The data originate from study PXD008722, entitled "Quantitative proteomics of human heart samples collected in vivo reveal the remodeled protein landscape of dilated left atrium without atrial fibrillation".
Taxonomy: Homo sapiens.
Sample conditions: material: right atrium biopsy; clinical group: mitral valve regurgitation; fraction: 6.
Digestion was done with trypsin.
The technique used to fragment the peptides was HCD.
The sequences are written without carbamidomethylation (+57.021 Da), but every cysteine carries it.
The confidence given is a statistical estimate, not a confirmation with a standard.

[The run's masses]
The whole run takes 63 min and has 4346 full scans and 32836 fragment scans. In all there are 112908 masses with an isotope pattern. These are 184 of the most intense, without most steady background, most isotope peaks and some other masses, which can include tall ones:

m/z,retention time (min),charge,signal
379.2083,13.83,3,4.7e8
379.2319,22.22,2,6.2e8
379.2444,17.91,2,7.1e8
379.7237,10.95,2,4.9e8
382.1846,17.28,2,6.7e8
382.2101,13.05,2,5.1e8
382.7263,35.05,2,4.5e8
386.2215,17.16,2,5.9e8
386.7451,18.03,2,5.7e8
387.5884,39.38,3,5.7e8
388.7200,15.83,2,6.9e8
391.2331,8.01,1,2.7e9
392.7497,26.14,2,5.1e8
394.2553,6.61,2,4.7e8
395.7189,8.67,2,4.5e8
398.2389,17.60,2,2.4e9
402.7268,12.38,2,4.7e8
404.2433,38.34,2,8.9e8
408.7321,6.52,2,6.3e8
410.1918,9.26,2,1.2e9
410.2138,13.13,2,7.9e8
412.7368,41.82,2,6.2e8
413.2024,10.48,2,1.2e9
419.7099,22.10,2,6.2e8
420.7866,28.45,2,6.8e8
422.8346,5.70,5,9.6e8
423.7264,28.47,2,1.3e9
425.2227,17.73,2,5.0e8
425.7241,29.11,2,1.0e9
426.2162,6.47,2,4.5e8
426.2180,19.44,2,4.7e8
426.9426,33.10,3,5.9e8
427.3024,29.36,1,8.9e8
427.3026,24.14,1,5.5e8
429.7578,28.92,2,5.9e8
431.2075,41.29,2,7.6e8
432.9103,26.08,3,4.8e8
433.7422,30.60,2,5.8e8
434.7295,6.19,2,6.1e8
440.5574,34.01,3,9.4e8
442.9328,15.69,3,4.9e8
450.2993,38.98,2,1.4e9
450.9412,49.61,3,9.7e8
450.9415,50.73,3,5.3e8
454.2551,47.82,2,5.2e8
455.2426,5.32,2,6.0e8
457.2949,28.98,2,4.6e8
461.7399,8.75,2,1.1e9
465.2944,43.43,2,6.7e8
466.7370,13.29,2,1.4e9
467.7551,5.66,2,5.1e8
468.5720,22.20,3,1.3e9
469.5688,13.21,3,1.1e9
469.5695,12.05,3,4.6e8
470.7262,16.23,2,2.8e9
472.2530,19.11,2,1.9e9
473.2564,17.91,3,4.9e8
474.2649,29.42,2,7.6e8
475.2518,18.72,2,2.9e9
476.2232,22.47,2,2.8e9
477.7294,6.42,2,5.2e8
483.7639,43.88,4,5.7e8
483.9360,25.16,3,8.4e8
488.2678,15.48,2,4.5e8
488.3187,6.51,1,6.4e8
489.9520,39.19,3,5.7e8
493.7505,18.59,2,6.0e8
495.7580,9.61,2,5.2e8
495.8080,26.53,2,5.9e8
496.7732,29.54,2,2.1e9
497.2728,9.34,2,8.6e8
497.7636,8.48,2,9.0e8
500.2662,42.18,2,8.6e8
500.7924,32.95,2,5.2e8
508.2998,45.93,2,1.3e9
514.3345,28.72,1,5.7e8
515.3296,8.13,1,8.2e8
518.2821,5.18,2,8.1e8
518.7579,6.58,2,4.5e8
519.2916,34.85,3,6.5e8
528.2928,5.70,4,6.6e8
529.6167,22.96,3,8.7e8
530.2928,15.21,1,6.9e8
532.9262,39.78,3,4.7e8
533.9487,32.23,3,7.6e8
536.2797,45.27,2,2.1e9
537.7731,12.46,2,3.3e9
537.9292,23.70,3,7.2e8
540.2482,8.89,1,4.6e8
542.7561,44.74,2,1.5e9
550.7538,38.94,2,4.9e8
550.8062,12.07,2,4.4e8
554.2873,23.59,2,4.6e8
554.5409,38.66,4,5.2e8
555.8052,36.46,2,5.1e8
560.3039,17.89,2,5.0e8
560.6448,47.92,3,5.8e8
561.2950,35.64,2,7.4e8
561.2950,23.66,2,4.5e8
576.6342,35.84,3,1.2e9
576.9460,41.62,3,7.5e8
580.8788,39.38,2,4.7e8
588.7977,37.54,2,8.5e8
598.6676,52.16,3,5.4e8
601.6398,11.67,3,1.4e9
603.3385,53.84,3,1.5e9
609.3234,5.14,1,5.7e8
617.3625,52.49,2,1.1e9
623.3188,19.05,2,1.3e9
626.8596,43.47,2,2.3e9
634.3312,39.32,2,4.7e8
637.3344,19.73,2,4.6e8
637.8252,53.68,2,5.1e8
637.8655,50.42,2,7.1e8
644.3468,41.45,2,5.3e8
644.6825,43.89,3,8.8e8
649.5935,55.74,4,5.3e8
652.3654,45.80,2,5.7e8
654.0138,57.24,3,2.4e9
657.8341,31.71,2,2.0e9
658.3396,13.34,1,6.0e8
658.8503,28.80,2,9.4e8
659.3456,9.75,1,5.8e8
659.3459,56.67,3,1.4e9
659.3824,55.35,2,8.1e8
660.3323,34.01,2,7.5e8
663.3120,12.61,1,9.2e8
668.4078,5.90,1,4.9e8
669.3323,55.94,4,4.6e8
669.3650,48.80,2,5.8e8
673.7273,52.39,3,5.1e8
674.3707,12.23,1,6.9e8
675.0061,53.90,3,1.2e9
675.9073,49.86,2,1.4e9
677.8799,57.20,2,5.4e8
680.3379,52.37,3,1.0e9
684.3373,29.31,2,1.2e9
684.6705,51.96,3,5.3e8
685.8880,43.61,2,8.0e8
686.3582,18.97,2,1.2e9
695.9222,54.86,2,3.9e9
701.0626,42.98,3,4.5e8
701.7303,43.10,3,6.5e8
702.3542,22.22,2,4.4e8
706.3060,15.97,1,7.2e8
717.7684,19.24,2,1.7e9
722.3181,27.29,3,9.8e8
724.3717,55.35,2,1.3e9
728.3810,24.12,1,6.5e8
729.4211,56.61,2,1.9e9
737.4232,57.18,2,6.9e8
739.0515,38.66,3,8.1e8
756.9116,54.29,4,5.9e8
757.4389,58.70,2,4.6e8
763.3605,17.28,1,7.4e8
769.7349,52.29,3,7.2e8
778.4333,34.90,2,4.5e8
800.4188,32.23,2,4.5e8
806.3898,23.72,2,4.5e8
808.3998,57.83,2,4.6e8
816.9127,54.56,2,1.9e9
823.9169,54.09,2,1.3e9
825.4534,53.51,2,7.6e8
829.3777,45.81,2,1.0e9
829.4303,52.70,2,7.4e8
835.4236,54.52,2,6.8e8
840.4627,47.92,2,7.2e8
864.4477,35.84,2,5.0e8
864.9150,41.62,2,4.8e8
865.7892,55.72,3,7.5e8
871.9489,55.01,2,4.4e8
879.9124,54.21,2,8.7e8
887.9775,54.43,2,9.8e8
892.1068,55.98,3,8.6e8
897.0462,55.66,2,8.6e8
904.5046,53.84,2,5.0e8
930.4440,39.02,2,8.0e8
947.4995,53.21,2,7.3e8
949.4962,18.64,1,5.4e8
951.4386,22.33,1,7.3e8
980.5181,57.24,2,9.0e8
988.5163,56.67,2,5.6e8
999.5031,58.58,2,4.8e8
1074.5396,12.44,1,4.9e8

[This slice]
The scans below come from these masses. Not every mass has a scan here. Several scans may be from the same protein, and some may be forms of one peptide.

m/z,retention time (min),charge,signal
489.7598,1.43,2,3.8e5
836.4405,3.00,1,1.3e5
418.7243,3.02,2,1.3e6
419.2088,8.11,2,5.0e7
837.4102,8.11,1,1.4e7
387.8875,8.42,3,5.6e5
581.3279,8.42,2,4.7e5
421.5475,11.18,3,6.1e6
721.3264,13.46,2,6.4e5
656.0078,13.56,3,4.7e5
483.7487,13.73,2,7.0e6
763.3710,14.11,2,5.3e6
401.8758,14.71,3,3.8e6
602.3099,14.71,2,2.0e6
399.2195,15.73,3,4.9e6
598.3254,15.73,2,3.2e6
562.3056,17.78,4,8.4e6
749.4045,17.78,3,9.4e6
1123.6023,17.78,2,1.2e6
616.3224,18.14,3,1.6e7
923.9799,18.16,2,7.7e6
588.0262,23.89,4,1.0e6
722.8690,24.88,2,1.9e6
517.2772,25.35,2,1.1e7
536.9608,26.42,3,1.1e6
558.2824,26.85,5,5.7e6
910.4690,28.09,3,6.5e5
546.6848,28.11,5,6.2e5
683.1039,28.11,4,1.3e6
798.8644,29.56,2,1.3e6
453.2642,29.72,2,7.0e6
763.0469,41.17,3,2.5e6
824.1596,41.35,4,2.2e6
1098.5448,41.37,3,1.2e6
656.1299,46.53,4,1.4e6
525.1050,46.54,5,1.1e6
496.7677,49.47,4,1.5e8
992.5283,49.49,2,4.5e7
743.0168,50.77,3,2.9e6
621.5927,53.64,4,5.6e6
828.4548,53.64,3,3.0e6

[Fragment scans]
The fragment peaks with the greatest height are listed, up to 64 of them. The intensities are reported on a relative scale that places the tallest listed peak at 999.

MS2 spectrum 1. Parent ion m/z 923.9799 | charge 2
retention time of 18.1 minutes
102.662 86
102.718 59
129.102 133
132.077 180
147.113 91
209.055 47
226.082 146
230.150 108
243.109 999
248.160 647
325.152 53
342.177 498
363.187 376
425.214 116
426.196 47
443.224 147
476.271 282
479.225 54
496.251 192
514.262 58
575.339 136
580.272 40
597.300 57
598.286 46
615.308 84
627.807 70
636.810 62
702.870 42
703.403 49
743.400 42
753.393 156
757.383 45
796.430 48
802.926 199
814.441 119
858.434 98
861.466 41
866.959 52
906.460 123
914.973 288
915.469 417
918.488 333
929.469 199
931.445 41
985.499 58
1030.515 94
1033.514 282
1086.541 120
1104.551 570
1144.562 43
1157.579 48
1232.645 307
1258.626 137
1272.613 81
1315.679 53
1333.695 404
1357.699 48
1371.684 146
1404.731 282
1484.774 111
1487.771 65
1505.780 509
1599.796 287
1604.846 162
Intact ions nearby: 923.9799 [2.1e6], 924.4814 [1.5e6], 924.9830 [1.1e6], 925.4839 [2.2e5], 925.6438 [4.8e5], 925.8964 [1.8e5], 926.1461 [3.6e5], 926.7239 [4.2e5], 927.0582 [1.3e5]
Peptide candidates: {"NQVTATKADGGTQVIDTK": "secure, 99%"}
Annotated peaks:
- y1-H2O, 129.10
- y1, 147.11
- b2-NH3, 226.08
- y2-H2O, 230.15
- b2, 243.11
- y2, 248.16
- b3-NH3, 325.15
- b3, 342.18
- y3, 363.19
- b4-H2O, 425.21
- b4-NH3, 426.20
- b4, 443.22
- y4, 476.27
- b5-H2O, 496.25
- b5, 514.26
- y5, 575.34
- b6-H2O, 597.30
- b6-NH3, 598.29
- b6, 615.31
- b13-H2O^2, 627.81
- b13^2, 636.81
- y14^2, 702.87
- y6, 703.40
- b7, 743.40
- y15^2, 753.39
- b8-H2O, 796.43
- y16^2, 802.93
- b8, 814.44
- y8, 861.47
- y17^2, 866.96
- precursor-H2O^2, 914.97
- precursor-NH3^2, 915.47
- y9, 918.49
- b9, 929.47
- y10, 1033.51
- y11-H2O, 1086.54
- y11, 1104.55
- b12, 1144.56
- y12, 1232.65
- b13, 1272.61
- y13-H2O, 1315.68
- y13, 1333.70
- b14, 1371.68
- y14, 1404.73
- b15, 1484.77
- y15-H2O, 1487.77
- y15, 1505.78
- b16, 1599.80
- y16, 1604.85

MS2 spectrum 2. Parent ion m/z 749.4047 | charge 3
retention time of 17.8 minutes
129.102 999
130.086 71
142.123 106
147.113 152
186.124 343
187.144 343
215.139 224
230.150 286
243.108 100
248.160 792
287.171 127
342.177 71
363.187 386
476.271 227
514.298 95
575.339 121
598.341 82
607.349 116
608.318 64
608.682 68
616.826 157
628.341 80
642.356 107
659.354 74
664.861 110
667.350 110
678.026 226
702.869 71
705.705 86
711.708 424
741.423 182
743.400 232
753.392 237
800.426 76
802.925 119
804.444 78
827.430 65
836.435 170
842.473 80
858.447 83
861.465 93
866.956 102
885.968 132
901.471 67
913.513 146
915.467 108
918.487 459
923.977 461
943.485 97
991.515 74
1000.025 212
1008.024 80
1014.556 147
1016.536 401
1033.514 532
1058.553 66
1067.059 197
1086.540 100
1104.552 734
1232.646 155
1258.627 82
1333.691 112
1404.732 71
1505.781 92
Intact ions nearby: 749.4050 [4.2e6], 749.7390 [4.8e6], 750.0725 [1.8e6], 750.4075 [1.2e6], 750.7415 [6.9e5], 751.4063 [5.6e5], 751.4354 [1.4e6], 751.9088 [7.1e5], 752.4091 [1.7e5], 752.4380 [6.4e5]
Relative to scan 1, this peptide measures about 399.25 Da heavier. The peaks in common include that scan's y12, y13, y14, y14^2, y15, y15^2, y16^2 and y17^2. Moved by the same mass: scan 1's b2 to 642.36 (b6 here), b3 to 741.42 (b7 here), b4 to 842.47 (b8 here), b5 to 913.51 (b9 here), b6 to 1014.56 (b10 here).
Peptide candidates: {"ITGKNQVTATKADGGTQVIDTK": "secure, 99%"}
Annotated peaks:
- y1-H2O, 129.10
- y1-NH3, 130.09
- y1, 147.11
- int GK, 186.12
- a2, 187.14
- b2, 215.14
- y2-H2O, 230.15
- int NQ, 243.11
- y2, 248.16
- int TGK, 287.17
- int NQV, 342.18
- y3, 363.19
- y4, 476.27
- b5, 514.30
- y5, 575.34
- b12-H2O^2, 598.34
- b12^2, 607.35
- y12-NH3^2, 608.32
- y12^2, 616.83
- b6, 642.36
- b13^2, 664.86
- y13^2, 667.35
- y20^3, 678.03
- y14^2, 702.87
- y21^3, 711.71
- b7, 741.42
- precursor-H2O^3, 743.40
- y15^2, 753.39
- y16^2, 802.93
- y7, 804.44
- b17-H2O^2, 827.43
- b17^2, 836.44
- b8, 842.47
- y17-NH3^2, 858.45
- y8, 861.47
- y17^2, 866.96
- b18^2, 885.97
- b9, 913.51
- y18-NH3^2, 915.47
- y9, 918.49
- y18^2, 923.98
- b20-NH3^2, 991.52
- b20^2, 1000.03
- y20-NH3^2, 1008.02
- b10, 1014.56
- y20^2, 1016.54
- y10, 1033.51
- y21-NH3^2, 1058.55
- y21^2, 1067.06
- y11-H2O, 1086.54
- y11, 1104.55
- y12, 1232.65
- y13, 1333.69
- y14, 1404.73
- y15, 1505.78

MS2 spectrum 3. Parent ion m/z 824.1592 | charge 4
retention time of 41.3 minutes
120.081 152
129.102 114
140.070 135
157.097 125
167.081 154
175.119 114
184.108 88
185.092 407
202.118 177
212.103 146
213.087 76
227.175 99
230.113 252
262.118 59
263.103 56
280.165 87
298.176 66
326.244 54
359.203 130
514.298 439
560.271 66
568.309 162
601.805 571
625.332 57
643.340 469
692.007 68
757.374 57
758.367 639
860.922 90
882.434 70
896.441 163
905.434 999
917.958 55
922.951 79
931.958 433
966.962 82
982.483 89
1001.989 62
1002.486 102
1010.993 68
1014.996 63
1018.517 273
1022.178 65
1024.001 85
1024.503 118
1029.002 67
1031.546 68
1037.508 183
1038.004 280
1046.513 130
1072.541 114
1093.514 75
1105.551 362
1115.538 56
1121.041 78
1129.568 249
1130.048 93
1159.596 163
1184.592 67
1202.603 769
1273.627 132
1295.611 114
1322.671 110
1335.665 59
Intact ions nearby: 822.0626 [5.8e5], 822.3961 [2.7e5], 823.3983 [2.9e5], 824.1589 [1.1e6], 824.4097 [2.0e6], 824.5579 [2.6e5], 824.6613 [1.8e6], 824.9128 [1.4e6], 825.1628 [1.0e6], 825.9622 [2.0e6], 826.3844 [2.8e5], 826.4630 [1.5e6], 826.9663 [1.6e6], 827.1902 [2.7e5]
Peptide candidates: {"QTPSGPTKPSEGPAKVEEEAAPSIFDEPLER": "probable, 90%"}
Annotated peaks:
- Imm-F, 120.08
- int PS-CO, 157.10
- int PS-H2O, 167.08
- y1, 175.12
- int PS, 185.09
- a2, 202.12
- b2-H2O, 212.10
- b2-NH3, 213.09
- b2, 230.11
- int FD, 263.10
- int PSI-H2O, 280.17
- int PSI, 298.18
- y4, 514.30
- int PSIFD, 560.27
- int PSGPTK, 568.31
- y10^2, 601.81
- y5-H2O, 625.33
- y5, 643.34
- y6, 758.37
- y7, 905.43
- b19-NH3^2, 966.96
- b20-H2O^2, 1001.99
- b20-NH3^2, 1002.49
- b20^2, 1010.99
- y8, 1018.52
- y29^3, 1022.18
- b21-H2O^2, 1037.51
- b21-NH3^2, 1038.00
- b21^2, 1046.51
- b11-NH3, 1093.51
- y9, 1105.55
- b23-NH3^2, 1130.05
- y10-H2O, 1184.59
- y10, 1202.60

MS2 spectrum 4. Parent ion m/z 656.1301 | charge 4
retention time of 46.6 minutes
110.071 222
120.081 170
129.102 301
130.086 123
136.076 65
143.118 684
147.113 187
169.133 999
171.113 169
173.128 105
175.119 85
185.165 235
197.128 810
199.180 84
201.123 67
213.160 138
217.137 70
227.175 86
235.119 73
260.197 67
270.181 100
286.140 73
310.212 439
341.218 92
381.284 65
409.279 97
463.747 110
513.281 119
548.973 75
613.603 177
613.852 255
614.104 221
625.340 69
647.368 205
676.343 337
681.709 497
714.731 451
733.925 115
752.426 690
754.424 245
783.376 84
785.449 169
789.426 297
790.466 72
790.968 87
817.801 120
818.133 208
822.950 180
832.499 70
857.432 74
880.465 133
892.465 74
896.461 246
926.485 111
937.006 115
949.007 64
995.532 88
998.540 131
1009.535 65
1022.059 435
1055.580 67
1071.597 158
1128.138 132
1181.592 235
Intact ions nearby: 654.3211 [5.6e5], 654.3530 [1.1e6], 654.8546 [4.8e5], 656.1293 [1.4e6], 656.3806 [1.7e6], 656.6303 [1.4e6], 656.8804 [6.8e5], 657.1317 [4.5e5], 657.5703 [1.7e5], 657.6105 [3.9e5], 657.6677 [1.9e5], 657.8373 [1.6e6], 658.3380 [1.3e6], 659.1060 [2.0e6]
Peptide candidates: {"GIPVLVGLLDHPKKEVHLGACGALK": "secure, 99%"}
Annotated peaks:
- Imm-H, 110.07
- y1-H2O, 129.10
- y1-NH3, 130.09
- a2, 143.12
- y1, 147.11
- int PV-CO, 169.13
- b2, 171.11
- int VL-CO, 185.17
- int PV, 197.13
- int LL-CO, 199.18
- int VL, 213.16
- int LL, 227.18
- int HP, 235.12
- y2, 260.20
- int LVG, 270.18
- int IPV, 310.21
- int PVLV, 409.28
- y9^2, 463.75
- y10^2, 513.28
- y15^3, 548.97
- y23^4, 613.60
- y23^4 13C, 613.85
- y23^4 13C2, 614.10
- y7, 676.34
- y19^3, 681.71
- y20^3, 714.73
- y21^3, 752.43
- y14^2, 754.42
- y22^3, 785.45
- y8, 789.43
- b15-NH3^2, 790.47
- b15-NH3^2 13C, 790.97
- y23^3, 817.80
- y23^3 13C, 818.13
- y15^2, 822.95
- y16^2, 880.47
- y9, 926.49
- y17^2, 937.01
- y19^2, 1022.06
- y20^2, 1071.60
- y21^2, 1128.14

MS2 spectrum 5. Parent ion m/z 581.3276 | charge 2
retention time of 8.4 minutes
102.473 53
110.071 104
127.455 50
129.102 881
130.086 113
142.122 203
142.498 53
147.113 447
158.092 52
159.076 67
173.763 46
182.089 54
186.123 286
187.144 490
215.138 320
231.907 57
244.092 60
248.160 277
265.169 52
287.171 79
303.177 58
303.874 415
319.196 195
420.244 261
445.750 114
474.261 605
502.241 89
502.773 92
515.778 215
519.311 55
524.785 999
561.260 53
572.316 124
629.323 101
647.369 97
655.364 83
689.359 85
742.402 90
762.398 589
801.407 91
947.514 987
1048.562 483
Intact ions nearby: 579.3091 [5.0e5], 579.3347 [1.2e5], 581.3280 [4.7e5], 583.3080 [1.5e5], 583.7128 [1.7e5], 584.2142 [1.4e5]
Against scan 2, this peptide measures about 1084.55 Da lighter. Recurring here: scan 2's b2, y1 and y2. Moved by the same mass, divided by the ion's charge: scan 2's y20^2 to 474.26 (y9^2 here), y21^2 to 524.79 (y10^2 here).
Peptide candidates: {"ITGKN[+0.9840]QVTATK": "probable, 90%", "ITGKNQ[+0.9840]VTATK": "outside chance, 5%"}
Annotated peaks, assuming the first:
- y1-H2O, 129.10
- y1-NH3, 130.09
- y1, 147.11
- int TG, 159.08
- int GK, 186.12
- a2, 187.14
- b2, 215.14
- int N[+0.9840]Q, 244.09
- y2, 248.16
- int TGK, 287.17
- y3, 319.20
- y4, 420.24
- y8^2, 445.75
- y9^2, 474.26
- y10-H2O^2, 515.78
- y5, 519.31
- y10^2, 524.79
- precursor-H2O^2, 572.32
- y6, 647.37
- b7, 742.40
- y7, 762.40
- y9, 947.51
- y10, 1048.56

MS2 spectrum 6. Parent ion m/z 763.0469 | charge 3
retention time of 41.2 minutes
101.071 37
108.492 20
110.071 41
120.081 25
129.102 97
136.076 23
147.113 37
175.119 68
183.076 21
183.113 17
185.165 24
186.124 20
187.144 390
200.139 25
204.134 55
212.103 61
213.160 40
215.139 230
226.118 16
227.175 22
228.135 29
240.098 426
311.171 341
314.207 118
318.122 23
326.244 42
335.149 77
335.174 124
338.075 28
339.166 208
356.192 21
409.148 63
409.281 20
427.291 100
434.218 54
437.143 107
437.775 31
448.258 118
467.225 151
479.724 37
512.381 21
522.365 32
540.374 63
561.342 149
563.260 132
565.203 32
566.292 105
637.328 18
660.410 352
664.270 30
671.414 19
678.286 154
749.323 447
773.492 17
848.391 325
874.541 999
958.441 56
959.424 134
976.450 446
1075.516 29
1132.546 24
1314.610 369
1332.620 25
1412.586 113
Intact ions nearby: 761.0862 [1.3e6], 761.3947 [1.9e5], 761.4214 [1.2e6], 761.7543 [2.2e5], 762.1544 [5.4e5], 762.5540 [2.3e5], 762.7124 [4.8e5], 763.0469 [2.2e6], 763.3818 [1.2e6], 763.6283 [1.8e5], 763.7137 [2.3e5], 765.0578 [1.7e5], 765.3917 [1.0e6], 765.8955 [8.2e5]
Peptide candidates: no confident match

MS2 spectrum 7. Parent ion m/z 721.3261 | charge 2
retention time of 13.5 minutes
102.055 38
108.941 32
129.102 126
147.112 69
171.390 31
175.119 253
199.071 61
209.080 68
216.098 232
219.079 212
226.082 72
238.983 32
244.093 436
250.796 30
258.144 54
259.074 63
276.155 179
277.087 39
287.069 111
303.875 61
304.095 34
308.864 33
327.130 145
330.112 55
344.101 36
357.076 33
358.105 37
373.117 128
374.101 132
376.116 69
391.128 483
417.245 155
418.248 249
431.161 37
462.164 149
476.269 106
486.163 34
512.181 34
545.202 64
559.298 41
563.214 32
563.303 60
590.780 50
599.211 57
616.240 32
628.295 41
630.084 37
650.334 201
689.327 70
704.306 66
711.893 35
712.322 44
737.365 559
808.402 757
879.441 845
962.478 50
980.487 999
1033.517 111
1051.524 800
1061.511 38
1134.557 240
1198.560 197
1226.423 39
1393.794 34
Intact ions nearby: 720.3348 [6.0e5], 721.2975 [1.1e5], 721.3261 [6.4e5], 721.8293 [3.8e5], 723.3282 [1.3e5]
Peptide candidates: {"NEM[+15.9949]ATAASSSSLEK": "secure, 99%"}
Annotated peaks:
- Imm-E, 102.06
- y1-H2O, 129.10
- y1, 147.11
- a2, 216.10
- int M[+15.9949]A, 219.08
- b2-H2O, 226.08
- b2, 244.09
- y2-H2O, 258.14
- int EM[+15.9949]-H2O, 259.07
- y2, 276.16
- int EM[+15.9949], 277.09
- b3-CH4SO, 327.13
- b3-H2O, 373.12
- b3-NH3, 374.10
- b3, 391.13
- b4, 462.16
- y4, 476.27
- b5-H2O, 545.20
- b5, 563.21
- y5, 563.30
- y12-H2O^2, 590.78
- b6-H2O, 616.24
- y6, 650.33
- precursor-CH4SO^2, 689.33
- precursor-H2O^2, 712.32
- y7, 737.37
- y8, 808.40
- y9, 879.44
- y10-H2O, 962.48
- y10, 980.49
- y11-H2O, 1033.52
- y11, 1051.52
- y12-CH4SO, 1134.56
- y12, 1198.56

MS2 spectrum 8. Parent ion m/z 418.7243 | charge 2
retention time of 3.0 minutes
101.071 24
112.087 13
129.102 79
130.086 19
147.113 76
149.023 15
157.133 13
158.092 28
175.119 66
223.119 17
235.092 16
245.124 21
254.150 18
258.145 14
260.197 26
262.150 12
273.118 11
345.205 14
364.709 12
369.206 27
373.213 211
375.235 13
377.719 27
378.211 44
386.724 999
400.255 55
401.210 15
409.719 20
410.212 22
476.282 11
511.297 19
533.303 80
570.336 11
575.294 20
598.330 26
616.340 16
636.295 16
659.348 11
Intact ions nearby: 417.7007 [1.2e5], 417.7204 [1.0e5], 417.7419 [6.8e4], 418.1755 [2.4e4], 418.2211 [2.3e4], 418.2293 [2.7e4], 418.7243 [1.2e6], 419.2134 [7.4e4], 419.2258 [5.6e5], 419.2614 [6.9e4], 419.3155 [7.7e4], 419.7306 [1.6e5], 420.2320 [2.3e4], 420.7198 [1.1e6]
Peptide candidates: {"M[+15.9949]RGTISR": "probable, 90%"}
Annotated peaks:
- Imm-R-NH3, 112.09
- y1-NH3, 158.09
- y1, 175.12
- y2-NH3, 245.12
- y2, 262.15
- y6^2, 345.21
- y3, 375.24
- precursor-CH4SO^2, 386.72
- precursor-H2O^2, 409.72
- precursor-NH3^2, 410.21
- y4, 476.28
- b5-CH4SO, 511.30
- y5, 533.30
- b5, 575.29
- b6-CH4SO, 598.33

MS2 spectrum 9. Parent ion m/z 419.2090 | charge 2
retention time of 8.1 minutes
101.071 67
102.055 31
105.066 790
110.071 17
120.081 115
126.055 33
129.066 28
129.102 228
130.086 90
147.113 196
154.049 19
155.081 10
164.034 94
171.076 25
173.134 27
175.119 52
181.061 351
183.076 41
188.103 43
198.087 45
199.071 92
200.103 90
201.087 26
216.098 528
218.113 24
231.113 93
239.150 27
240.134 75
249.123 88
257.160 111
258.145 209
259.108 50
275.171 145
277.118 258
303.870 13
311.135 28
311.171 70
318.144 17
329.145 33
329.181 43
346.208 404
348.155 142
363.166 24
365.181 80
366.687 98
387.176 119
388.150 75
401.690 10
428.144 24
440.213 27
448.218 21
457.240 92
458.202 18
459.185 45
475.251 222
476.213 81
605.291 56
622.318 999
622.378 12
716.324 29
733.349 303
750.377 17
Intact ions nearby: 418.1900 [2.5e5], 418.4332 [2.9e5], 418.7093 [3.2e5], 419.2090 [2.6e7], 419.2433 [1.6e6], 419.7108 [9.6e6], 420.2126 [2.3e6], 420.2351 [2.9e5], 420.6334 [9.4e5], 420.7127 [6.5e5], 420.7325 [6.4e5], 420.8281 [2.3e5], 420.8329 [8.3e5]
Peptide candidates: {"SQFEAQK": "secure, 99%"}
Annotated peaks:
- Imm-Q, 101.07
- Imm-E, 102.06
- Imm-F, 120.08
- y1-H2O, 129.10
- y1-NH3, 130.09
- y1, 147.11
- int EA-H2O, 183.08
- a2, 188.10
- b2-H2O, 198.09
- b2-NH3, 199.07
- int AQ, 200.10
- int EA, 201.09
- b2, 216.10
- int FE-CO, 249.12
- y2-H2O, 257.16
- y2-NH3, 258.15
- int FE-H2O, 259.11
- y2, 275.17
- int FE, 277.12
- int EAQ-H2O, 311.14
- int EAQ, 329.15
- y3-NH3, 329.18
- y3, 346.21
- int FEA, 348.16
- b3, 363.17
- y6-H2O^2, 366.69
- y4-H2O, 457.24
- y4, 475.25
- int QFEA, 476.21
- y5-NH3, 605.29
- y5, 622.32
- y6-NH3, 733.35
- y6, 750.38

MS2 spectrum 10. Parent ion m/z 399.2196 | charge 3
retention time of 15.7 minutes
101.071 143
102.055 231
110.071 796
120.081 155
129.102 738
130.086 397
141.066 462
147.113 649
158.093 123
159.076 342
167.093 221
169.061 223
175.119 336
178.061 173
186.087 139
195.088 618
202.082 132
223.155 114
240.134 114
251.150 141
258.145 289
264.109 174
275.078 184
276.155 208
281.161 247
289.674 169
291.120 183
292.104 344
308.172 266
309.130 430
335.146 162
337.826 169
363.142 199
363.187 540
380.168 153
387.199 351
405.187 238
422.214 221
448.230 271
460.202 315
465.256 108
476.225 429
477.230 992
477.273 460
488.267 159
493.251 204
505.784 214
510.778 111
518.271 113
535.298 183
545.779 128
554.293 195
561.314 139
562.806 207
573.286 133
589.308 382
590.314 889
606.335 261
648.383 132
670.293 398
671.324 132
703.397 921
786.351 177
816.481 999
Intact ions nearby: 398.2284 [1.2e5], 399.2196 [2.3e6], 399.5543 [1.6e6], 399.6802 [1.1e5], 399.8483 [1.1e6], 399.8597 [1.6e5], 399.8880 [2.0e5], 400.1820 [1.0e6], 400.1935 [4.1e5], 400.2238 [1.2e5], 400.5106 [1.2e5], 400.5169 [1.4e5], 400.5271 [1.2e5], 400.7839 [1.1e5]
Peptide candidates: {"ANGHLLLNSEK": "secure, 99%"}
Annotated peaks:
- Imm-E, 102.06
- Imm-H, 110.07
- y1-H2O, 129.10
- y1-NH3, 130.09
- y1, 147.11
- a2, 158.09
- int GH-CO, 167.09
- b2-NH3, 169.06
- b2, 186.09
- int GH, 195.09
- int NS, 202.08
- int HL-CO, 223.16
- int HL, 251.15
- y2-H2O, 258.15
- y2, 276.16
- int GHL, 308.17
- int NGH, 309.13
- b4-NH3, 363.14
- y3, 363.19
- b4, 380.17
- int NGHL, 422.21
- y4-NH3, 460.20
- a5, 465.26
- b5-NH3, 476.23
- y4, 477.23
- y8^2, 477.27
- b5, 493.25
- y9^2, 505.78
- y10-NH3^2, 554.29
- y10^2, 562.81
- y5-NH3, 573.29
- b6-NH3, 589.31
- y5, 590.31
- b6, 606.34
- y6, 703.40
- y7, 816.48

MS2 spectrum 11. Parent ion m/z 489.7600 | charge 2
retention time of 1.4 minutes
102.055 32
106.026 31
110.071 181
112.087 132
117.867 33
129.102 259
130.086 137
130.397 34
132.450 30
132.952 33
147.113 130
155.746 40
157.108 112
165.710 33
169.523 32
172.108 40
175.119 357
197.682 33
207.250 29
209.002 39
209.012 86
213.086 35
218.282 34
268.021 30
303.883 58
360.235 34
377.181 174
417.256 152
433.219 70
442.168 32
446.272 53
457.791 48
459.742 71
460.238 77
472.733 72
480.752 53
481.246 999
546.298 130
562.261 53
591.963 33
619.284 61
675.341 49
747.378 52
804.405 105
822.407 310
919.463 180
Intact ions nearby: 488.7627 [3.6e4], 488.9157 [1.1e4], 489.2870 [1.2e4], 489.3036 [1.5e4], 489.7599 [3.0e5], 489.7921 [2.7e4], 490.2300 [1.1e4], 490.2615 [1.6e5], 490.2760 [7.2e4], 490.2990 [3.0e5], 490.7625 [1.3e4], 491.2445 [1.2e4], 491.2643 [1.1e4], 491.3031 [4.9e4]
Peptide candidates: {"RFEEGKGR": "secure, 99%"}
Annotated peaks:
- Imm-E, 102.06
- Imm-R-NH3, 112.09
- y1-H2O, 157.11
- y1, 175.12
- y3, 360.24
- y4, 417.26
- b3, 433.22
- precursor-H2O^2, 480.75
- precursor-NH3^2, 481.25
- y5, 546.30
- b4, 562.26
- b5, 619.28
- y6, 675.34
- b6, 747.38
- b7, 804.41
- y7, 822.41

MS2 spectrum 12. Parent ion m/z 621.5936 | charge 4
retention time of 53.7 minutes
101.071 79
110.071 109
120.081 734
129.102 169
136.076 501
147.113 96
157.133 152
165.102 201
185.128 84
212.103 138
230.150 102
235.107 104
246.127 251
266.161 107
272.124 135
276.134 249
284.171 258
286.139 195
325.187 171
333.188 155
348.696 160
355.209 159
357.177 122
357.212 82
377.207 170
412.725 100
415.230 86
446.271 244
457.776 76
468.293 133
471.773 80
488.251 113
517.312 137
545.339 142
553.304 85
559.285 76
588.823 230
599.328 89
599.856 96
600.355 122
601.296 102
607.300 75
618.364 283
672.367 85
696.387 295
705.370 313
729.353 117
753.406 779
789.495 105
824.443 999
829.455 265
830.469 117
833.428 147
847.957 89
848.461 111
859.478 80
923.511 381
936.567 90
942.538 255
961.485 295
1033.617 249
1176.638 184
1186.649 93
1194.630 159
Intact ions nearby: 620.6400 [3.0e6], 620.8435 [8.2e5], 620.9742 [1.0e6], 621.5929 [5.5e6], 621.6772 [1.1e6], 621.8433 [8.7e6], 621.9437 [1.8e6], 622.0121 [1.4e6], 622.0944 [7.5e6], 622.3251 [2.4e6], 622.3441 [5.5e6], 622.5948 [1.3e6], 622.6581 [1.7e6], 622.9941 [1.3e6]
Peptide candidates: {"FQTKIPNIYAIGDVVAGPMLAHK": "secure, 99%"}
Annotated peaks:
- Imm-Q, 101.07
- Imm-H, 110.07
- Imm-F, 120.08
- y1-H2O, 129.10
- Imm-Y, 136.08
- y1, 147.11
- int AI-CO, 157.13
- int AI, 185.13
- int PN, 212.10
- int TK, 230.15
- int YA, 235.11
- y2-H2O, 266.16
- int GDV, 272.12
- b2, 276.13
- y2, 284.17
- int IGD, 286.14
- int IPN, 325.19
- y6^2, 348.70
- y3, 355.21
- int AIGD, 357.18
- y7^2, 377.21
- y8^2, 412.73
- b7^2, 415.23
- y4, 468.29
- b8^2, 471.77
- b4-NH3, 488.25
- b9^2, 553.30
- int PNIYA, 559.29
- b10^2, 588.82
- y5, 599.33
- b5-H2O, 600.36
- b5, 618.36
- int PNIYAI, 672.37
- y6, 696.39
- y7, 753.41
- y8, 824.44
- b7, 829.46
- y9, 923.51
- b8, 942.54
- b10, 1176.64
- y12, 1194.63
Likely also present: GMTTLLSSLGAQCVIASR (3+), giving y3 333.19, y4 446.27, y5 545.34, y6 705.37, y7 833.43, y9 961.49

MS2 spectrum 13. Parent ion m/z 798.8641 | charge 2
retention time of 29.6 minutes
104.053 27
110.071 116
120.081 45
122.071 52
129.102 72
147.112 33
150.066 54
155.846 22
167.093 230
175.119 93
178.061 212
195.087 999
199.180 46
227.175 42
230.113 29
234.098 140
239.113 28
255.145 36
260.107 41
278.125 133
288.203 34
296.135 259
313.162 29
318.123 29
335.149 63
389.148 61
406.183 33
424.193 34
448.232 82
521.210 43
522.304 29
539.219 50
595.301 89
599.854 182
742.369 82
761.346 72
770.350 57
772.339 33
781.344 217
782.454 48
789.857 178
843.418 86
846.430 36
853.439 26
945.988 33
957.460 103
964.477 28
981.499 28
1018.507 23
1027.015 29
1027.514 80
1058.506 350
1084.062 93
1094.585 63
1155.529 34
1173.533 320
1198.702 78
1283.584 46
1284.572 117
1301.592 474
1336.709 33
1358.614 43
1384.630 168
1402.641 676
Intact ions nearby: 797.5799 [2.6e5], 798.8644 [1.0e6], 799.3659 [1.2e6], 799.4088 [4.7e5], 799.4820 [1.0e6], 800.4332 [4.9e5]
Peptide candidates: {"GHTQDTNTFFLCR": "secure, 99%"}
Annotated peaks:
- Imm-H, 110.07
- Imm-F, 120.08
- a2, 167.09
- y1, 175.12
- b2, 195.09
- int TQ, 230.11
- int HT, 239.11
- b3-H2O, 278.13
- b3, 296.14
- y2-NH3, 318.12
- y2, 335.15
- b4-H2O, 406.18
- b4, 424.19
- y3, 448.23
- b5-H2O, 521.21
- b5, 539.22
- y4, 595.30
- y5, 742.37
- y12-H2O^2, 761.35
- y12^2, 770.35
- precursor-H2O^2, 789.86
- y6, 843.42
- y7, 957.46
- y8, 1058.51
- y9-H2O, 1155.53
- y9, 1173.53
- y10-H2O, 1283.58
- y10-NH3, 1284.57
- y10, 1301.59
- y11-H2O, 1384.63
- y11, 1402.64

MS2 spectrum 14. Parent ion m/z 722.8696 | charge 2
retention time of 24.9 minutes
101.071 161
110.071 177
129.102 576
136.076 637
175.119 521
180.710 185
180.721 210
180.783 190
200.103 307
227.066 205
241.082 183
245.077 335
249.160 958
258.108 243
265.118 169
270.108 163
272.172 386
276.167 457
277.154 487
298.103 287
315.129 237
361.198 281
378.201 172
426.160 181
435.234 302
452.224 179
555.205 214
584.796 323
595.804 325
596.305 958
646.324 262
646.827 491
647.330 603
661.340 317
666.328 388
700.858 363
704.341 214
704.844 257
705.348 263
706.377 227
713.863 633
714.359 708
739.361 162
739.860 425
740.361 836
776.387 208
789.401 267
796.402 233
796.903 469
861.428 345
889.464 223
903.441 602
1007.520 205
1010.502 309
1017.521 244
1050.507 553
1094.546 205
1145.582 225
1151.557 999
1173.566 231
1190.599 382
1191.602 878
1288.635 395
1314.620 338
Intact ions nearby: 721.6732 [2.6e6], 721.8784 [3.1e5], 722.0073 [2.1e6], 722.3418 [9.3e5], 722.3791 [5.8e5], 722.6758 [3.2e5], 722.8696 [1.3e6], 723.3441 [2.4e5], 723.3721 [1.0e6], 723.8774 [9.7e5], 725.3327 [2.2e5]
Peptide candidates: {"IYTFNQSRYPR": "secure, 99%"}
Annotated peaks:
- Imm-Q, 101.07
- Imm-Y, 136.08
- y1, 175.12
- a2, 249.16
- y2, 272.17
- b2, 277.15
- b3, 378.20
- y3, 435.23
- y7-NH3^2, 452.22
- y9^2, 584.80
- y5-NH3, 661.34
- y10^2, 666.33
- precursor-H2O^2, 713.86
- precursor-NH3^2, 714.36
- y6-NH3, 789.40
- y7-NH3, 903.44
- b8, 1010.50
- y8-NH3, 1050.51
- y9-NH3, 1151.56
- b9, 1173.57
- y10-NH3, 1314.62

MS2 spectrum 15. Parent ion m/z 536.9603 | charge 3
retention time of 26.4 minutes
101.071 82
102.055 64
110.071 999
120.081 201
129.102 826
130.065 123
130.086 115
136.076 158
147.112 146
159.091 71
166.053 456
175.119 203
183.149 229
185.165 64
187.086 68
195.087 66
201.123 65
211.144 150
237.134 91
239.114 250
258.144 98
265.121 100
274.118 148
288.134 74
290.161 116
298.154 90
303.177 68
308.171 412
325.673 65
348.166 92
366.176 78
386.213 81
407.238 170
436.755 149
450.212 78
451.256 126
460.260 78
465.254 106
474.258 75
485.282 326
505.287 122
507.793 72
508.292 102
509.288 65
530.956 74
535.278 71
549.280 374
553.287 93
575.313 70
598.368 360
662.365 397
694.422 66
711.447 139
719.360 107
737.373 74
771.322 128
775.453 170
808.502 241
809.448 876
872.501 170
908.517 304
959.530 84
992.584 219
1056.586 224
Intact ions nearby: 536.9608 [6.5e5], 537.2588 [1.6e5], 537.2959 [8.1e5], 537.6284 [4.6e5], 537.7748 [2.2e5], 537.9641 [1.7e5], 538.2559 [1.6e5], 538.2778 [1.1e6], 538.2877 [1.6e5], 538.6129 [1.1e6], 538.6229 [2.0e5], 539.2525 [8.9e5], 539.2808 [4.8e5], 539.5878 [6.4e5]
Peptide candidates: {"HTWKPSPLIVM[+15.9949]QR": "secure, 99%"}
Annotated peaks:
- Imm-Q, 101.07
- Imm-H, 110.07
- Imm-W, 159.09
- y1, 175.12
- b2, 239.11
- y2, 303.18
- b5^2, 325.67
- y3-CH4SO, 386.21
- y7^2, 436.76
- y3, 450.21
- b8-H2O^2, 465.25
- b8^2, 474.26
- y4-CH4SO, 485.28
- precursor-H2O^3, 530.96
- b4-H2O, 535.28
- y4, 549.28
- b4, 553.29
- y5-CH4SO, 598.37
- y5, 662.37
- y6-CH4SO, 711.45
- b6-H2O, 719.36
- b6, 737.37
- y6, 775.45
- y7-CH4SO, 808.50
- y7, 872.50
- y8, 959.53
- y9-CH4SO, 992.58
- y9, 1056.59

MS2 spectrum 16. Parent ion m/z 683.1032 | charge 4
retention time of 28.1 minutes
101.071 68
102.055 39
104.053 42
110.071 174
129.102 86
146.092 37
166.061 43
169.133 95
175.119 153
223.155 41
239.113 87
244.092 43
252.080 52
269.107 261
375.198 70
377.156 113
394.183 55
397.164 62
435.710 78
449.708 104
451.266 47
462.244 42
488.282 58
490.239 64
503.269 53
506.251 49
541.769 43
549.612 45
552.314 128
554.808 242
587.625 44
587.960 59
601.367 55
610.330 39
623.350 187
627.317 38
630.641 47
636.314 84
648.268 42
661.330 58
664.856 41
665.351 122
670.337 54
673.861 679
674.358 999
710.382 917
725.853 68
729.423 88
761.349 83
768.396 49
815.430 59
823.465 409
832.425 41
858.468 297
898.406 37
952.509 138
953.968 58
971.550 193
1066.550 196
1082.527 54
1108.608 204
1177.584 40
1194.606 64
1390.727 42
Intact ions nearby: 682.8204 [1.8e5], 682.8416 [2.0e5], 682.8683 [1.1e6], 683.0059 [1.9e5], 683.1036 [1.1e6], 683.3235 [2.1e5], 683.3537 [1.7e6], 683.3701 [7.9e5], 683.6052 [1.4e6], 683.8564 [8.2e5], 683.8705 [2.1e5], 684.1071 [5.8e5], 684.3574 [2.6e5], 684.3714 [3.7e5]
Peptide candidates: {"MHQHNIHLAKEPVQNEISATYIR": "secure, 99%"}
Annotated peaks:
- Imm-Q, 101.07
- Imm-E, 102.06
- Imm-M, 104.05
- Imm-H, 110.07
- y1, 175.12
- int NE, 244.09
- b2, 269.11
- b3, 397.16
- b7^2, 449.71
- y3, 451.27
- b8^2, 506.25
- b9^2, 541.77
- y4, 552.31
- y5, 623.35
- b16^3, 636.31
- b5, 648.27
- b11-H2O^2, 661.33
- b11^2, 670.34
- y6, 710.38
- b6, 761.35
- b13^2, 768.40
- y14-H2O^2, 815.43
- y7, 823.47
- b14^2, 832.43
- b7, 898.41
- y8, 952.51
- b16^2, 953.97
- y9, 1066.55
- b9, 1082.53
- y10-NH3, 1177.58
- y10, 1194.61
- y12, 1390.73

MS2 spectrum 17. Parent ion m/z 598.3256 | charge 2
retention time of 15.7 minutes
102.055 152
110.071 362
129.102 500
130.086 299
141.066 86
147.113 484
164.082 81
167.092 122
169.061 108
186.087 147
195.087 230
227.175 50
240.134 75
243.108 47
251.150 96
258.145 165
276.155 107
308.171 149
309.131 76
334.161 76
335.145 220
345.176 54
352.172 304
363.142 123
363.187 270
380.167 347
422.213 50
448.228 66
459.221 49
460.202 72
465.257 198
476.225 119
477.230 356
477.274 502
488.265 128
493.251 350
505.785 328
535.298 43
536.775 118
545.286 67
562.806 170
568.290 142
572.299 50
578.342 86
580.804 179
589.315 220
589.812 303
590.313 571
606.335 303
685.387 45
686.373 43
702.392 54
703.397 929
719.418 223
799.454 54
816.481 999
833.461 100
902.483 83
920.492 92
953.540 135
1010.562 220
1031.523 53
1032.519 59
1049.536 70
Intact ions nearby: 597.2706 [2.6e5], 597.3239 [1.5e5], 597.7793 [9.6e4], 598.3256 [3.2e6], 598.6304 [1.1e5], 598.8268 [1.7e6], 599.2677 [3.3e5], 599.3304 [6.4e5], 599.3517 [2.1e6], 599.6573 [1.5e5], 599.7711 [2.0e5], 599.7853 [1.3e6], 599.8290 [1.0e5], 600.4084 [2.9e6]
The same neutral mass as scan 10, at another charge and at about the same time. The peaks in common include that scan's y3, y4, y5, y6, y7, y8^2, y9^2 and y10^2.
Peptide candidates: {"ANGHLLLNSEK": "secure, 99%"}
Annotated peaks:
- Imm-E, 102.06
- Imm-H, 110.07
- y1-H2O, 129.10
- y1-NH3, 130.09
- y1, 147.11
- int GH-CO, 167.09
- b2-NH3, 169.06
- b2, 186.09
- int GH, 195.09
- int LL, 227.18
- b3, 243.11
- int HL, 251.15
- y2-H2O, 258.15
- y2, 276.16
- int GHL, 308.17
- int NGH, 309.13
- y3-H2O, 345.18
- a4, 352.17
- b4-NH3, 363.14
- y3, 363.19
- b4, 380.17
- int NGHL, 422.21
- y4-H2O, 459.22
- y4-NH3, 460.20
- a5, 465.26
- b5-NH3, 476.23
- y4, 477.23
- y8^2, 477.27
- b5, 493.25
- y9^2, 505.79
- y10^2, 562.81
- y5-H2O, 572.30
- a6, 578.34
- precursor-H2O^2, 589.32
- precursor-NH3^2, 589.81
- y5, 590.31
- b6, 606.34
- y6-H2O, 685.39
- y6-NH3, 686.37
- b7-NH3, 702.39
- y6, 703.40
- b7, 719.42
- y7-NH3, 799.45
- y7, 816.48
- b8, 833.46
- b9-H2O, 902.48
- b9, 920.49
- y8, 953.54
- y9, 1010.56
- b10-H2O, 1031.52
- b10-NH3, 1032.52
- b10, 1049.54

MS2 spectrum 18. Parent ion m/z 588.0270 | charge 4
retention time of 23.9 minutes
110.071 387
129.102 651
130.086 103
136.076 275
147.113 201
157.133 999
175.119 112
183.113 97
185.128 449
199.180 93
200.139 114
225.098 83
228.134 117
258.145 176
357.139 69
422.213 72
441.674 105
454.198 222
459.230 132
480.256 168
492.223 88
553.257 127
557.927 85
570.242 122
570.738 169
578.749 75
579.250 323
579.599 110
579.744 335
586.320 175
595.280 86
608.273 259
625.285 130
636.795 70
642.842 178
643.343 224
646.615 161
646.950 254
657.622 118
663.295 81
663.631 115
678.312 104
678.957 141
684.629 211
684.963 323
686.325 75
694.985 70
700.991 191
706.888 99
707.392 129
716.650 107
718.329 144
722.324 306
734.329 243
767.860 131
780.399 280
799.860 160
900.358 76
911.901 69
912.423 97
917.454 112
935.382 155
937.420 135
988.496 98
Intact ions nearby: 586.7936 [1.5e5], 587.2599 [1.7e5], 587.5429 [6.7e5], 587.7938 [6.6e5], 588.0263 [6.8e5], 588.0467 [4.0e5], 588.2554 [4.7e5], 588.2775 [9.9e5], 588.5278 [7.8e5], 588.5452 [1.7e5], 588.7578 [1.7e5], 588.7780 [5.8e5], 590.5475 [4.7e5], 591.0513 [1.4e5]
Peptide candidates: {"ALLN[+0.9840]NSHYYHM[+15.9949]AHGKDFASR": "uncertain, 50%", "ALLNN[+0.9840]SHYYHM[+15.9949]AHGKDFASR": "uncertain, 45%"}
Annotated peaks, assuming the first:
- Imm-H, 110.07
- Imm-Y, 136.08
- a2, 157.13
- y1, 175.12
- b2, 185.13
- y8^2, 459.23
- y4, 480.26
- y5, 595.28
- y15^3, 608.27
- y11^2, 636.80
- y17^3, 684.63
- y17^3 13C, 684.96
- y12^2, 718.33
- y18^3, 722.32
- y13-CH4SO^2, 767.86
- y7, 780.40
- y13^2, 799.86
- y15^2, 911.90
- y8, 917.45
- y9, 988.50

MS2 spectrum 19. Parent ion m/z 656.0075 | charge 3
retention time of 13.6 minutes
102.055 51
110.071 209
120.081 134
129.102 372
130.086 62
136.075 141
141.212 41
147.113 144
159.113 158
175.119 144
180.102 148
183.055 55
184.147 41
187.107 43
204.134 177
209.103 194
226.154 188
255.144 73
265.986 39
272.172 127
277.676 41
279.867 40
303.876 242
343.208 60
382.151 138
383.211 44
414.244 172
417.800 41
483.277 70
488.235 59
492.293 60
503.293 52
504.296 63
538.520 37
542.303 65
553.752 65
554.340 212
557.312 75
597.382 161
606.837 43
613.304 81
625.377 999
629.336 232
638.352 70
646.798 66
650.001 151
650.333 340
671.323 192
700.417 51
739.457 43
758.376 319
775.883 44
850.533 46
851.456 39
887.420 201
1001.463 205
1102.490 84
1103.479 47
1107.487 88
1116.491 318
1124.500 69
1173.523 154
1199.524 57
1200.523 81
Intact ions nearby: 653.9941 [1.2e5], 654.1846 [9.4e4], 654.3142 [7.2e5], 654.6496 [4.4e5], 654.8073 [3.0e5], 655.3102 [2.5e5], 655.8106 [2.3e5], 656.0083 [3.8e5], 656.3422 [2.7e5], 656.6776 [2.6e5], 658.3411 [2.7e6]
Peptide candidates: {"IRNVAAPKDNEESQAAPR": "secure, 99%"}
Annotated peaks:
- Imm-E, 102.06
- y1, 175.12
- int PK, 226.15
- y2-NH3, 255.14
- y2, 272.17
- b5^2, 277.68
- y3, 343.21
- y4, 414.24
- b9^2, 483.28
- y5, 542.30
- b5, 554.34
- a6, 597.38
- b6, 625.38
- y6, 629.34
- precursor-H2O^3, 650.00
- precursor-NH3^3, 650.33
- y12^2, 671.32
- y7, 758.38
- y8, 887.42
- y9, 1001.46
- y10, 1116.49

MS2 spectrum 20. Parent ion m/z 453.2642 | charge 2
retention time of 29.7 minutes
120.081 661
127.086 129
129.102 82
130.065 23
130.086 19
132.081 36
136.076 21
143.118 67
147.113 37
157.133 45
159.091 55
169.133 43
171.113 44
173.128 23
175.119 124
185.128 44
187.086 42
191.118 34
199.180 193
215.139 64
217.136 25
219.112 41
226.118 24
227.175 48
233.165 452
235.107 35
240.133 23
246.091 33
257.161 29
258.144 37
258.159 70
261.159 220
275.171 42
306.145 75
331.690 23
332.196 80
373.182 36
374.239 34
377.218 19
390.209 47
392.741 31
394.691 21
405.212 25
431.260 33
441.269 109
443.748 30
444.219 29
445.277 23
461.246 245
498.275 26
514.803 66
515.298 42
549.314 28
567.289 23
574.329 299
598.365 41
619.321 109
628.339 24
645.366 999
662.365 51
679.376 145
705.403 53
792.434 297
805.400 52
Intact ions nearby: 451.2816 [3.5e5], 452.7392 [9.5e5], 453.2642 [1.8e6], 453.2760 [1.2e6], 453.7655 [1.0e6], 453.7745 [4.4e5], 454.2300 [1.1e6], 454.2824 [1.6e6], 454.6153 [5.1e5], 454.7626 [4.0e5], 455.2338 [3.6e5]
Peptide candidates: {"LFALANTR": "secure, 99%"}
Annotated peaks:
- Imm-F, 120.08
- int AL-CO, 157.13
- y1, 175.12
- int AL, 185.13
- int FA-CO, 191.12
- int FA, 219.11
- a2, 233.17
- y2-H2O, 258.16
- b2, 261.16
- b3, 332.20
- y3-NH3, 373.18
- y3, 390.21
- y4-NH3, 444.22
- b4, 445.28
- y4, 461.25
- y5, 574.33
- y6-NH3, 628.34
- y6, 645.37
- y7, 792.43

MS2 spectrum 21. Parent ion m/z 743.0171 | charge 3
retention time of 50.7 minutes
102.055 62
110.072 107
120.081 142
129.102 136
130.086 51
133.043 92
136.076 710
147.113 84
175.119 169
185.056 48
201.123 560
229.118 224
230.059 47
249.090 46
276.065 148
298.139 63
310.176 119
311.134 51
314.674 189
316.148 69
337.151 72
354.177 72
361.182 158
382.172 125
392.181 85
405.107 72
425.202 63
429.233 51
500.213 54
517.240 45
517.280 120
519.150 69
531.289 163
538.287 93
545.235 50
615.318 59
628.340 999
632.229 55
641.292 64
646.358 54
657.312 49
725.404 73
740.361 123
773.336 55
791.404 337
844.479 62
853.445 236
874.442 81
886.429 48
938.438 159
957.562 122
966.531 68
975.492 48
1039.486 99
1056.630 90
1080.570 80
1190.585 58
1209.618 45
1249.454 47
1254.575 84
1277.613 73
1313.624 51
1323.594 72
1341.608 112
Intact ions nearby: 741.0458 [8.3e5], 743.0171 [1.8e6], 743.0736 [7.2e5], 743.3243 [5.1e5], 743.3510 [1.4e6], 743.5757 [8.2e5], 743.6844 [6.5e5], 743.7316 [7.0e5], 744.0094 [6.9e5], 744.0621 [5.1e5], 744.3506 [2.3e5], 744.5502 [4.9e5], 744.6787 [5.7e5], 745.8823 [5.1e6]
Peptide candidates: {"DLYAN[-17.0265]NVLSGGTTM[+15.9949]YPGIADR": "outside chance, 35%", "DLYANN[-17.0265]VLSGGTTM[+15.9949]YPGIADR": "outside chance, 35%"}
Annotated peaks, assuming the first:
- Imm-Y, 136.08
- y1, 175.12
- a2, 201.12
- b2, 229.12
- int TM[+15.9949], 249.09
- int N[-17.0265]NV, 311.13
- y6^2, 314.67
- y3, 361.18
- int AN[-17.0265]NV, 382.17
- b3, 392.18
- y5, 531.29
- y6, 628.34
- y7, 791.40
- y8-CH4SO, 874.44
- b8, 886.43
- y8, 938.44
- y9-CH4SO, 975.49
- y9, 1039.49
- y12-CH4SO, 1190.59
- y12, 1254.58
- y13-CH4SO, 1277.61
- y13-H2O, 1323.59
- y13, 1341.61

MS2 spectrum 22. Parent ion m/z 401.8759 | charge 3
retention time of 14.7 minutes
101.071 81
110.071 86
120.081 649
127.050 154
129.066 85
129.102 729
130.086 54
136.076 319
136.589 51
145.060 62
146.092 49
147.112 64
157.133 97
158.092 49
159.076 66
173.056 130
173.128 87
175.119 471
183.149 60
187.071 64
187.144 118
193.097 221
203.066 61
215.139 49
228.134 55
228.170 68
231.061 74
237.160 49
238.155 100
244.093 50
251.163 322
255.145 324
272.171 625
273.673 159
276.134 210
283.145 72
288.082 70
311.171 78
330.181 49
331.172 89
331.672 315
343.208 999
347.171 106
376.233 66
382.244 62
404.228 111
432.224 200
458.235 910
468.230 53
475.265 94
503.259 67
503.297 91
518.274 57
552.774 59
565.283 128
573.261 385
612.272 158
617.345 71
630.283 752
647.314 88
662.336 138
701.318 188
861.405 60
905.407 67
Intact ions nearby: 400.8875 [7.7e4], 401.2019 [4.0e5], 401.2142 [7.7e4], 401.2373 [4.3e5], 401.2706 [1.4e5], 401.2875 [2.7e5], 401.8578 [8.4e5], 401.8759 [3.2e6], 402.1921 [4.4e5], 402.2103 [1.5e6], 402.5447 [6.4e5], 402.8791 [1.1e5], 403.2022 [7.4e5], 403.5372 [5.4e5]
Peptide candidates: {"VKAGFAGDDAPR": "secure, 99%"}
Annotated peaks:
- int AG-CO, 101.07
- Imm-F, 120.08
- int AG, 129.07
- y2^2, 136.59
- int GD-CO, 145.06
- y1-NH3, 158.09
- int DA-CO, 159.08
- int GD, 173.06
- y1, 175.12
- int DA, 187.07
- int DD-CO, 203.07
- b2, 228.17
- int DD, 231.06
- int AGD, 244.09
- y2-NH3, 255.15
- y2, 272.17
- int AGF, 276.13
- int GDD, 288.08
- y3, 343.21
- int AGFA, 347.17
- int KAGF, 404.23
- y4, 458.24
- b5, 503.30
- y11^2, 552.77
- y5, 573.26
- y6-H2O, 612.27
- y6, 630.28
- y7, 701.32
- b9, 861.41
- y9, 905.41

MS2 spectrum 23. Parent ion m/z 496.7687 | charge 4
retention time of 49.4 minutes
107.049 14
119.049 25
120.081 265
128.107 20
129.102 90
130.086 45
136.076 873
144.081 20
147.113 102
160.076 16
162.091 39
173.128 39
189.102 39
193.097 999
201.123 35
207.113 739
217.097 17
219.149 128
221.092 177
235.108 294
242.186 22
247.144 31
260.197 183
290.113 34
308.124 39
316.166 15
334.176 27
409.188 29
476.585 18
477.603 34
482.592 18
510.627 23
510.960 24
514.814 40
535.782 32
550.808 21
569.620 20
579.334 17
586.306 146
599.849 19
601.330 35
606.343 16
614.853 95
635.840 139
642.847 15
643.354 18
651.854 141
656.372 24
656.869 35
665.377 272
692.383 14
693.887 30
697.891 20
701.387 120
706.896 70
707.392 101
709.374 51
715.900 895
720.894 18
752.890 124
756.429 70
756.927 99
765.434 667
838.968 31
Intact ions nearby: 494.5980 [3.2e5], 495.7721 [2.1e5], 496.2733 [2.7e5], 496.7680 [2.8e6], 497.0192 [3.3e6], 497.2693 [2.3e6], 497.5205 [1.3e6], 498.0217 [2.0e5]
Peptide candidates: {"GYSFVTTAEREIVRDIK": "secure, 99%"}
Annotated peaks:
- Imm-F, 120.08
- y1-H2O, 129.10
- y1-NH3, 130.09
- Imm-Y, 136.08
- y1, 147.11
- int VT-CO, 173.13
- a2, 193.10
- int VT, 201.12
- int SF-CO, 207.11
- int SF-H2O, 217.10
- int FV-CO, 219.15
- b2, 221.09
- int SF, 235.11
- y2-H2O, 242.19
- int FV, 247.14
- y2, 260.20
- b3-H2O, 290.11
- b3, 308.12
- int SFV-H2O, 316.17
- int SFV, 334.18
- y12^3, 477.60
- y13^3, 510.63
- y13^3 13C, 510.96
- y8^2, 514.81
- y9^2, 579.33
- y10-NH3^2, 606.34
- y10^2, 614.85
- y11-H2O^2, 656.37
- y11-NH3^2, 656.87
- y11^2, 665.38
- y12-H2O^2, 706.90
- y12-NH3^2, 707.39
- y12^2, 715.90
- y13-H2O^2, 756.43
- y13-NH3^2, 756.93
- y13^2, 765.43
- y14^2, 838.97

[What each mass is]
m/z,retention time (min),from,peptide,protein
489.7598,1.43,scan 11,RFEEGKGR,ACOT7
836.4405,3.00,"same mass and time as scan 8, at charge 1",M[+15.9949]RGTISR,RPSA (or a close relative)
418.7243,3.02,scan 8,M[+15.9949]RGTISR,RPSA (or a close relative)
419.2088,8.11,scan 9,SQFEAQK,IDH1
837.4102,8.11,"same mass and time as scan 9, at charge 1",SQFEAQK,IDH1
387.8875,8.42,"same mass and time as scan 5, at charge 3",ITGKN[+0.9840]QVTATK (site uncertain),DLD
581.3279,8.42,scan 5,ITGKN[+0.9840]QVTATK (site uncertain),DLD
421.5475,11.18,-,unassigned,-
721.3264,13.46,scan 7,NEM[+15.9949]ATAASSSSLEK,ACTC1 (or a close relative)
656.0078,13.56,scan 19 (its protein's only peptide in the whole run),IRNVAAPKDNEESQAAPR,TDRD3 (rests on one peptide)
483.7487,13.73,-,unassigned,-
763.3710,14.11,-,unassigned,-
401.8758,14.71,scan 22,VKAGFAGDDAPR,ACTC1 (or a close relative)
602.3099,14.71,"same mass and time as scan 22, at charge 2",VKAGFAGDDAPR,ACTC1 (or a close relative)
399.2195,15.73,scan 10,ANGHLLLNSEK,LARS1
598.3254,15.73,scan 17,ANGHLLLNSEK,LARS1
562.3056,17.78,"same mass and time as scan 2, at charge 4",ITGKNQVTATKADGGTQVIDTK,DLD
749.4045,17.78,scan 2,ITGKNQVTATKADGGTQVIDTK,DLD
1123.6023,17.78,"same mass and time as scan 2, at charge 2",ITGKNQVTATKADGGTQVIDTK,DLD
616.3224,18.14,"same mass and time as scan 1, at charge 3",NQVTATKADGGTQVIDTK,DLD
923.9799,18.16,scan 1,NQVTATKADGGTQVIDTK,DLD
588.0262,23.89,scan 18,ALLN[+0.9840]NSHYYHM[+15.9949]AHGKDFASR (site uncertain),DLD
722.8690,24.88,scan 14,IYTFNQSRYPR,UGP2
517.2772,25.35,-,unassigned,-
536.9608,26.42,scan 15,HTWKPSPLIVM[+15.9949]QR,MTFR1L
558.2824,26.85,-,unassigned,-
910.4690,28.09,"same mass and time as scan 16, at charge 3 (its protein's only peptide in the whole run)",MHQHNIHLAKEPVQNEISATYIR,NMNAT3 (rests on one peptide)
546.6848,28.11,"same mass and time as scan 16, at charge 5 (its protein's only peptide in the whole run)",MHQHNIHLAKEPVQNEISATYIR,NMNAT3 (rests on one peptide)
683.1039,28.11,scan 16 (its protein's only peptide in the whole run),MHQHNIHLAKEPVQNEISATYIR,NMNAT3 (rests on one peptide)
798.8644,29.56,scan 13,GHTQDTNTFFLCR,FLAD1
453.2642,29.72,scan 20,LFALANTR,LMOD1
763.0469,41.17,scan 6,unassigned,-
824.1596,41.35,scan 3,QTPSGPTKPSEGPAKVEEEAAPSIFDEPLER,LMOD1
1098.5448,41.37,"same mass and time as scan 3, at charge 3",QTPSGPTKPSEGPAKVEEEAAPSIFDEPLER,LMOD1
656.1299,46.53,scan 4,GIPVLVGLLDHPKKEVHLGACGALK,CTNND1
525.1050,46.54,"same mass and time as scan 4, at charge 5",GIPVLVGLLDHPKKEVHLGACGALK,CTNND1
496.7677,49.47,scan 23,GYSFVTTAEREIVRDIK,ACTC1 (or a close relative)
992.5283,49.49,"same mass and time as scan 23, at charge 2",GYSFVTTAEREIVRDIK,ACTC1 (or a close relative)
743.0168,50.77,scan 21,DLYAN[-17.0265]NVLSGGTTM[+15.9949]YPGIADR (only a guess),"ACTC1 (or a close relative), if the peptide is right"
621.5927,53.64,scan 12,FQTKIPNIYAIGDVVAGPMLAHK,DLD
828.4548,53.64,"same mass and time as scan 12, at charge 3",FQTKIPNIYAIGDVVAGPMLAHK,DLD

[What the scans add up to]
- Scans 1, 2, 5, 12 and 18: 5 peptides of Dihydrolipoyl dehydrogenase, mitochondrial (DLD, P09622). These scans cover residues 90-109, 156-177 and 343-365 of its 509 residues.
- Scans 3 and 20: 2 peptides of Leiomodin-1 (LMOD1, P29536). These scans cover residues 294-324 and 363-370 of its 600 residues.
- Scans 7, 22 and 23: 3 peptides of Actin, alpha cardiac muscle 1 (ACTC1, P68032). These scans cover residues 19-30, 199-215 and 227-240 of its 377 residues. Each could also come from a close relative. Scan 21 may belong here too.